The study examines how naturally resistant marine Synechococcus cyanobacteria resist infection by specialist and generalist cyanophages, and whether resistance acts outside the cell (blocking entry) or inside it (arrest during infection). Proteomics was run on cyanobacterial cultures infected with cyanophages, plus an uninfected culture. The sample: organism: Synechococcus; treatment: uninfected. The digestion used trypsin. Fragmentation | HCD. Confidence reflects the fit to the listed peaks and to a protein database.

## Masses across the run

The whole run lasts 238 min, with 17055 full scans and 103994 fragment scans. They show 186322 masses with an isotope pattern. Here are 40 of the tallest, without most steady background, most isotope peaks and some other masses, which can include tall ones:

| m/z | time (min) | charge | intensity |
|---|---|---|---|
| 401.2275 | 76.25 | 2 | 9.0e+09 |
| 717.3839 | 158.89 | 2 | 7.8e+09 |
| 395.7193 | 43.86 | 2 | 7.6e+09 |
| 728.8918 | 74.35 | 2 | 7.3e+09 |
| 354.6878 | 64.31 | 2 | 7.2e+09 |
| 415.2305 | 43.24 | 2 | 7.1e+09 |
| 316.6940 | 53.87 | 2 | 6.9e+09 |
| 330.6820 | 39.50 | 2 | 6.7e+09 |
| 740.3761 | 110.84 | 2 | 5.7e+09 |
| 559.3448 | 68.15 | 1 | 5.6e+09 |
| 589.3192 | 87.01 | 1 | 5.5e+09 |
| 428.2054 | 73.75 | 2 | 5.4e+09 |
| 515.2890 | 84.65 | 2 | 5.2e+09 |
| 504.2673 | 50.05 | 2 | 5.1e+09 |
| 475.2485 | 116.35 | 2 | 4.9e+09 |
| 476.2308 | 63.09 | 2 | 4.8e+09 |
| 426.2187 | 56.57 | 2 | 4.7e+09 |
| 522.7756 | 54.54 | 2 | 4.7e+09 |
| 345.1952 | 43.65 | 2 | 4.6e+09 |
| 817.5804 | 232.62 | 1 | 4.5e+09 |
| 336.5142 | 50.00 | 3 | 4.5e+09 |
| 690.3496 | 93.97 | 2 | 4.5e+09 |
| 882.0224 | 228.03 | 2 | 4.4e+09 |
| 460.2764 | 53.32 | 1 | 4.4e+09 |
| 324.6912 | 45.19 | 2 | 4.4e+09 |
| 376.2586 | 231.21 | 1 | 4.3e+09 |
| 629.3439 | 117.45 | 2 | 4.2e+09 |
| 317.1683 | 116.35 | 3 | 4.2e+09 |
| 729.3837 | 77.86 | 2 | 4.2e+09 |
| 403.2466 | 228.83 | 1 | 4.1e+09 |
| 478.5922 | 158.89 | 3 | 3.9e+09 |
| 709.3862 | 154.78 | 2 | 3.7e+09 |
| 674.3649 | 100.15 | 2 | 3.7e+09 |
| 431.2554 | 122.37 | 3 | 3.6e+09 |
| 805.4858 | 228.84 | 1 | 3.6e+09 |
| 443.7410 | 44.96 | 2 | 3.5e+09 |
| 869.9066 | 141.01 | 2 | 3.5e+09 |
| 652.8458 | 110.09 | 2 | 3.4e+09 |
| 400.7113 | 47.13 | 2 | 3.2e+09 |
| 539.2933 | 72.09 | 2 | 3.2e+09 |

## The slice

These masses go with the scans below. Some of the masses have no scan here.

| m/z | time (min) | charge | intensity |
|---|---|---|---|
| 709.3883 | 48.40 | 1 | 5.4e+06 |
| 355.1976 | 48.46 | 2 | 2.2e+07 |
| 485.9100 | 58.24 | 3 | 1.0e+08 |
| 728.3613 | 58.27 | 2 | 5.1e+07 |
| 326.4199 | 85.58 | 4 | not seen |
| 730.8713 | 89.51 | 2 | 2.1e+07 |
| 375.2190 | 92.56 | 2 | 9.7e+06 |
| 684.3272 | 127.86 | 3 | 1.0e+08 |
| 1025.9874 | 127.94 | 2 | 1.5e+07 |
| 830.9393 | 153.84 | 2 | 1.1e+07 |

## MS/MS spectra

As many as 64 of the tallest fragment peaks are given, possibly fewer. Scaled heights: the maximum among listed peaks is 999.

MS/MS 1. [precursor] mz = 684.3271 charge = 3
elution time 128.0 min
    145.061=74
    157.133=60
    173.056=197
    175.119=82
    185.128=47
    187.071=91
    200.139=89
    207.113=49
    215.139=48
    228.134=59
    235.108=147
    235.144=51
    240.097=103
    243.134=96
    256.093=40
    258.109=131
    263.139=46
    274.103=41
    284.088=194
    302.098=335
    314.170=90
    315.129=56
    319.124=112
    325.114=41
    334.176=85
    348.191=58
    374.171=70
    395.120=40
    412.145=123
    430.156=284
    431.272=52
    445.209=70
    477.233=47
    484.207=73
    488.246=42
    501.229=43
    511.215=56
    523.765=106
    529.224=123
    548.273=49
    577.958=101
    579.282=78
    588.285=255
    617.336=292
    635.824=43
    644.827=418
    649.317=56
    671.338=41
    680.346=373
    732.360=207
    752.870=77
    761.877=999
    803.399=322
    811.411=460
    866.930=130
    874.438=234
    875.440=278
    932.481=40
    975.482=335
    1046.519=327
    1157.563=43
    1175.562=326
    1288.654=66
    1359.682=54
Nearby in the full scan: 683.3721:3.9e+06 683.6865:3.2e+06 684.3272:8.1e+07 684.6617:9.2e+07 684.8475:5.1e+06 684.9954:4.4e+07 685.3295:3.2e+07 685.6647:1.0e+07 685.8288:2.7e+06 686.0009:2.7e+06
Leading candidate: DGEQVYAIEATAADGEQKR - 99%
Ions assigned:
145.06  a2
157.13  int(AI-CO)
173.06  b2
175.12  y1
185.13  int(AI)
187.07  int(GE)
200.14  int(QV-CO)
207.11  int(YA-CO)
215.14  int(IE-CO)
228.13  int(QV)
235.11  int(YA)
235.14  int(VY-CO)
240.10  int(EQ-H2O)
243.13  int(IE)
258.11  int(EQ)
263.14  int(VY)
274.10  a3
284.09  b3-H2O
302.10  b3
314.17  int(AIE)
315.13  int(GEQ)
334.18  int(VYA)
348.19  int(YAI)
412.15  b4-H2O
430.16  b4
431.27  y3
477.23  int(YAIE)
488.25  y9^2
501.23  a5
511.22  b5-H2O
523.77  y10^2
529.22  b5
579.28  y11-H2O^2
588.29  y11^2
617.34  y5
635.82  y12-H2O^2
644.83  y12^2
671.34  y13-H2O^2
680.35  y13^2
732.36  y6
752.87  y14-H2O^2
761.88  y14^2
803.40  y7
811.41  y15^2
866.93  y16-NH3^2
874.44  y8
875.44  y16^2
975.48  y9
1046.52  y10
1157.56  y11-H2O
1175.56  y11
1288.65  y12
1359.68  y13

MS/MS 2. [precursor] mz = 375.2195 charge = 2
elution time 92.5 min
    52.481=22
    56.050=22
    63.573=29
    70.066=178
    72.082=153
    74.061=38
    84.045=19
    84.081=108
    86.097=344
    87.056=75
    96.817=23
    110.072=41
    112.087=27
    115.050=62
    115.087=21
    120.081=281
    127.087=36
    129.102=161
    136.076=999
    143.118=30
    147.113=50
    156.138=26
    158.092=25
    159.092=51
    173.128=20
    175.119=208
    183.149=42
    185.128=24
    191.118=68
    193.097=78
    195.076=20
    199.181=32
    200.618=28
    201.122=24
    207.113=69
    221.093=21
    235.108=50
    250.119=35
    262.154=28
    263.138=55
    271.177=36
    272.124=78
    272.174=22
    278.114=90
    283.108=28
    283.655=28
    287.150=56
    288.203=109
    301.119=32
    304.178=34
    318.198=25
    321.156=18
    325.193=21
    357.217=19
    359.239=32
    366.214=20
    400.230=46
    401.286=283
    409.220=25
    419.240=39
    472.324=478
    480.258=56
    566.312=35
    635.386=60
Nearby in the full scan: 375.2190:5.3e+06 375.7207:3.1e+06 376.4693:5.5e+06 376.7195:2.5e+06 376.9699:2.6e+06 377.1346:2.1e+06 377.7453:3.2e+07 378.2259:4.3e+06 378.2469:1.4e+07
Leading candidate: GGYALLR - 98%
Ions assigned:
86.10  imm L/I
87.06  a2
112.09  imm R-NH3
115.05  b2
136.08  imm Y
158.09  y1-NH3
175.12  y1
185.13  int(AL)
193.10  int(GY-CO)
207.11  int(YA-CO)
221.09  int(GY)
235.11  int(YA)
250.12  a3
271.18  y2-NH3
278.11  b3
288.20  y2
318.20  y5^2
366.21  p-H2O^2
401.29  y3
472.32  y4
635.39  y5

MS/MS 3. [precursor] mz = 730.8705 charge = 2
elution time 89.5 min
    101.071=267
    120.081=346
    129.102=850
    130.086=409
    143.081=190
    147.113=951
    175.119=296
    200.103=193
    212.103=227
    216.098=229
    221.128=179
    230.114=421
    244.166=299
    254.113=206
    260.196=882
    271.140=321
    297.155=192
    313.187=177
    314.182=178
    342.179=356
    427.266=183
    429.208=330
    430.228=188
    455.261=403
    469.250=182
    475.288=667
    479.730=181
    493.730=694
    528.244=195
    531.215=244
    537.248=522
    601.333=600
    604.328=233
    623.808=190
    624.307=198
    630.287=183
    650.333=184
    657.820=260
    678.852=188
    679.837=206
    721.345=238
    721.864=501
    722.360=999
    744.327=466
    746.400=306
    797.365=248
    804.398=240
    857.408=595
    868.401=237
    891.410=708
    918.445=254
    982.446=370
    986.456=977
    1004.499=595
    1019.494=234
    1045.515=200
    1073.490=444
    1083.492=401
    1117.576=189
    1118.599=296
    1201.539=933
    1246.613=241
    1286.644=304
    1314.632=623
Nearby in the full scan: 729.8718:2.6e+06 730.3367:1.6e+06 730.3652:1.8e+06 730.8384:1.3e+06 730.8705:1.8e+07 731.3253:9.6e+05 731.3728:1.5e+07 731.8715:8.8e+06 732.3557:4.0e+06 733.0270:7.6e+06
Leading candidate: SD(cam)RDVNLESQLK - 35%; alternatively (cam)-SDRDVNLESQLK - 30%; alternatively something unlisted - 35%
Ions assigned for the first candidate:
101.07  imm Q
129.10  y1-H2O
130.09  y1-NH3
147.11  y1
216.10  int(SQ)
260.20  y2
429.21  b7^2
475.29  y4
493.73  b8^2
528.24  b9-H2O^2
531.22  b4
537.25  b9^2
601.33  y10^2
604.33  y5
630.29  b5
657.82  b11^2
678.85  y11-NH3^2
721.86  p-H2O^2
722.36  p-NH3^2
744.33  b6
857.41  b7
986.46  b8
1073.49  b9
1201.54  b10
1314.63  b11

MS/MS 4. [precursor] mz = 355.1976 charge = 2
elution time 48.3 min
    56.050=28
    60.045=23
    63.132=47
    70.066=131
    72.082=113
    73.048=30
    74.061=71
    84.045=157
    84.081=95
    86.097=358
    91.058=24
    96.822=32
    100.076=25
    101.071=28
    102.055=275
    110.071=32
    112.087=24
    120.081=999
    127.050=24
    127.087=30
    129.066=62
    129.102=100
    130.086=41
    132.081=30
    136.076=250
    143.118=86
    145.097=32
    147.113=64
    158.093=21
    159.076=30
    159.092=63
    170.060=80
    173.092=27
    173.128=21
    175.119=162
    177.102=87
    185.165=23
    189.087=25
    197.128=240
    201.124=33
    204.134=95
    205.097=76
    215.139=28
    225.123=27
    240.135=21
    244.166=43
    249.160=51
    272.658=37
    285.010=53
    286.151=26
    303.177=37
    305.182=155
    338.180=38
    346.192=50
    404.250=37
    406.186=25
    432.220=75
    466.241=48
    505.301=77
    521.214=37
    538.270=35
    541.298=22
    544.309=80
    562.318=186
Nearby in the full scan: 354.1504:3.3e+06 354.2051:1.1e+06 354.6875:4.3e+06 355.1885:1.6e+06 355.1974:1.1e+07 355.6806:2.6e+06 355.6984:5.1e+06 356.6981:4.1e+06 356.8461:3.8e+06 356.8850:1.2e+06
Leading candidate: FGTVTGK - 99%
Ions assigned:
72.08  imm V
74.06  imm T
84.08  imm K-NH3
120.08  imm F
129.10  y1-H2O
130.09  y1-NH3
147.11  y1
177.10  a2
204.13  y2
205.10  b2
272.66  y6-H2O^2
305.18  y3
346.19  p-H2O^2
404.25  y4
505.30  y5
544.31  y6-H2O
562.32  y6

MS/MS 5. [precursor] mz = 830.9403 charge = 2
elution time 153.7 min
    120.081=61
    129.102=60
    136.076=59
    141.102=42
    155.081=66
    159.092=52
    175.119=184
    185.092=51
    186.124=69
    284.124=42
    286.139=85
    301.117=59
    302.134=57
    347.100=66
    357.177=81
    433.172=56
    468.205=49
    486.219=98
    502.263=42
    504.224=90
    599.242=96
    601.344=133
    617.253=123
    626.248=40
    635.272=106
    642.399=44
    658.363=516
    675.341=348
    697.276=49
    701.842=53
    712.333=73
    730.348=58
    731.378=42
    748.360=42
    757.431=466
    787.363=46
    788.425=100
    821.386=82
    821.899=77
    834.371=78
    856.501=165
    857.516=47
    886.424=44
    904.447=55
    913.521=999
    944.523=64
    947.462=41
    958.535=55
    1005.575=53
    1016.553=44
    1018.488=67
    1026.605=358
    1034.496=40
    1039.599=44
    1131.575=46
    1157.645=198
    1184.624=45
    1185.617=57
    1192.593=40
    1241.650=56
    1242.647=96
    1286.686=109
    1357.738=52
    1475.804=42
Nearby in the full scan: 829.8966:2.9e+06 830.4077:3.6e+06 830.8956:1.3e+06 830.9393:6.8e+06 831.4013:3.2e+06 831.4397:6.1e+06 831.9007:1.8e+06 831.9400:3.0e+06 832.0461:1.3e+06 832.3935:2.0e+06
Leading candidate: TTTAEMIGVVGGGQLAR - 99%
Ions assigned:
175.12  y1
185.09  b2-H2O
284.12  int(TAE-H2O)
286.14  b3-H2O
302.13  int(TAE)
357.18  b4-H2O
433.17  int(TAEM)
486.22  b5-H2O
601.34  y6
635.27  b6
658.36  y7
730.35  b7-H2O
748.36  b7
757.43  y8
787.36  b8-H2O
856.50  y9
904.45  b9
913.52  y10
1026.61  y11
1157.65  y12
1286.69  y13
1357.74  y14

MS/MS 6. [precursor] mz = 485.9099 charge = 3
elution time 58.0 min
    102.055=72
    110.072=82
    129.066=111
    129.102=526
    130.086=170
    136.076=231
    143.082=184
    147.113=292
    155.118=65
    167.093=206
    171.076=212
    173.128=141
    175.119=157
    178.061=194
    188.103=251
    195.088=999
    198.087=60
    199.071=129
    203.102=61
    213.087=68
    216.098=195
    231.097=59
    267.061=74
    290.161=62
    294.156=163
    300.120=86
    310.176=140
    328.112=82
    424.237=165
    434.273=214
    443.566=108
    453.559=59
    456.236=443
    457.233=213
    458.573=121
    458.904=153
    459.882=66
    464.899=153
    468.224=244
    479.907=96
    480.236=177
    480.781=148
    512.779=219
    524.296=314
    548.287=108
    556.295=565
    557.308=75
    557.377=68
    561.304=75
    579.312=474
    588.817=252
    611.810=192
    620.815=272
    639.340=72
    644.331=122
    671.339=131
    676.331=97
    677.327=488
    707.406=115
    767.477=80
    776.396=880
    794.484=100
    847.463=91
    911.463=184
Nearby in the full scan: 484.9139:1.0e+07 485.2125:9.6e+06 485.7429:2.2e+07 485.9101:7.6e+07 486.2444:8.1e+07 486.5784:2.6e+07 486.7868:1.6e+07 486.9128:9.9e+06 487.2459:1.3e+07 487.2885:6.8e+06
Leading candidate: NTESLGM(ox)KPTAYK - 99%
Ions assigned:
102.06  imm E
129.10  y1-H2O
130.09  y1-NH3
136.08  imm Y
147.11  y1
188.10  a2
198.09  b2-H2O
199.07  b2-NH3
216.10  b2
290.16  y5^2
310.18  y2
328.11  b3-NH3
424.24  y8-CH4SO^2
456.24  y8^2
479.91  p-H2O^3
480.24  p-NH3^3
480.78  y9-CH4SO^2
512.78  y9^2
524.30  y10-CH4SO^2
556.30  y10^2
561.30  y5-H2O
579.31  y5
588.82  y11-CH4SO^2
611.81  y11-H2O^2
620.82  y11^2
639.34  y12-CH4SO^2
671.34  y12^2
707.41  y6
847.46  y8-CH4SO
911.46  y8
Probable second peptide in the scan: GHVEEMIR [z=2] - y1 175.12, b2 195.09, b3 294.16, y4 548.29, y5 677.33, y6 776.40

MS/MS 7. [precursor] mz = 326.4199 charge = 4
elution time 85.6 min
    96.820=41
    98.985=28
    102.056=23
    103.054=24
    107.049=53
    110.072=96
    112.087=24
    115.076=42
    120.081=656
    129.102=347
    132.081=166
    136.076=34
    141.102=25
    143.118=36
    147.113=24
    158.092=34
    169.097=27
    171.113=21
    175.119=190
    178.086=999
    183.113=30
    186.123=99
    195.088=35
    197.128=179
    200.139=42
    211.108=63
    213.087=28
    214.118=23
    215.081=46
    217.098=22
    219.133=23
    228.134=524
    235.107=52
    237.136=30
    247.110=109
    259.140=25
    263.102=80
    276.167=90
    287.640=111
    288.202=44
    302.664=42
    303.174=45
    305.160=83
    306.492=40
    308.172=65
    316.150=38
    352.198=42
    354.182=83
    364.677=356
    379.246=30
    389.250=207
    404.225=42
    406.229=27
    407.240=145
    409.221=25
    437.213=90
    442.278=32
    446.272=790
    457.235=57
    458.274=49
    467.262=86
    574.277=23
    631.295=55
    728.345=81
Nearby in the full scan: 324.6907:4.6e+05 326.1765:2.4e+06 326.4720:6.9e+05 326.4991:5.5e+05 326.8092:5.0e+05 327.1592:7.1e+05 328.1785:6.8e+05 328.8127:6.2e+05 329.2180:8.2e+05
Leading candidate: ELFGKPGHFDR - 99%
Ions assigned:
102.06  a1
110.07  imm H
112.09  imm R-NH3
120.08  imm F
158.09  y1-NH3
175.12  y1
287.64  y4^2
305.16  y8^3
316.15  y5^2
354.18  y9^3
364.68  y6^2
437.21  y3
457.24  y8^2
574.28  y4
631.30  y5
728.35  y6

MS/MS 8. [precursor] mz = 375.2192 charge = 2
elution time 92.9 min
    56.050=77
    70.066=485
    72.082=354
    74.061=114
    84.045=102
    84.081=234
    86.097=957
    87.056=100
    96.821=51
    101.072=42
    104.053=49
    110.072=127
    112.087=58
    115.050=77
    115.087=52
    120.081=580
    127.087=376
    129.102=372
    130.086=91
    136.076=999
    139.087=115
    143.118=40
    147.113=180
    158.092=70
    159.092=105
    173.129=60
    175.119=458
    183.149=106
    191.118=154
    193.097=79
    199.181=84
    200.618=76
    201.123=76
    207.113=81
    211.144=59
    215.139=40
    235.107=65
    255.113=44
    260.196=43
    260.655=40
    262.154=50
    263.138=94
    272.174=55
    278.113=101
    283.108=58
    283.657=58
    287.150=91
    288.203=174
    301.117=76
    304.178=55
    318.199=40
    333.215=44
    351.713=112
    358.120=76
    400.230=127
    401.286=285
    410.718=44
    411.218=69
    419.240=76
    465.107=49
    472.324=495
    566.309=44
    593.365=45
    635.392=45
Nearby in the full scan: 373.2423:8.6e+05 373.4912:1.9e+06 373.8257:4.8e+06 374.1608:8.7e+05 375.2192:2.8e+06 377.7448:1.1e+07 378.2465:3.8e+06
The same precursor as scan 2 and at about the same time. The peaks in common include scan 2's b2, b3, y1, y2, y3, y4, y5 and y5^2.
Leading candidate: GGYALLR - 95%
Ions assigned:
86.10  imm L/I
87.06  a2
112.09  imm R-NH3
115.05  b2
136.08  imm Y
158.09  y1-NH3
175.12  y1
278.11  b3
288.20  y2
318.20  y5^2
401.29  y3
472.32  y4
635.39  y5

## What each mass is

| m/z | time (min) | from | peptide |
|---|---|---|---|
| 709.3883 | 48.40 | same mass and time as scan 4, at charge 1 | FGTVTGK |
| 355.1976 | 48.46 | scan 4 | FGTVTGK |
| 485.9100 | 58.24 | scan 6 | NTESLGM(ox)KPTAYK |
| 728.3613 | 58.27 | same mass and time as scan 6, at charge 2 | NTESLGM(ox)KPTAYK |
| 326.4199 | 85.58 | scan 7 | ELFGKPGHFDR |
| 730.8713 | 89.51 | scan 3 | SD(cam)RDVNLESQLK (only a guess) |
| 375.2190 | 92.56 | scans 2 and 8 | GGYALLR |
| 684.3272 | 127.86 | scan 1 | DGEQVYAIEATAADGEQKR |
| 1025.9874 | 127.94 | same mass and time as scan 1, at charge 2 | DGEQVYAIEATAADGEQKR |
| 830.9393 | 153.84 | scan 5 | TTTAEMIGVVGGGQLAR |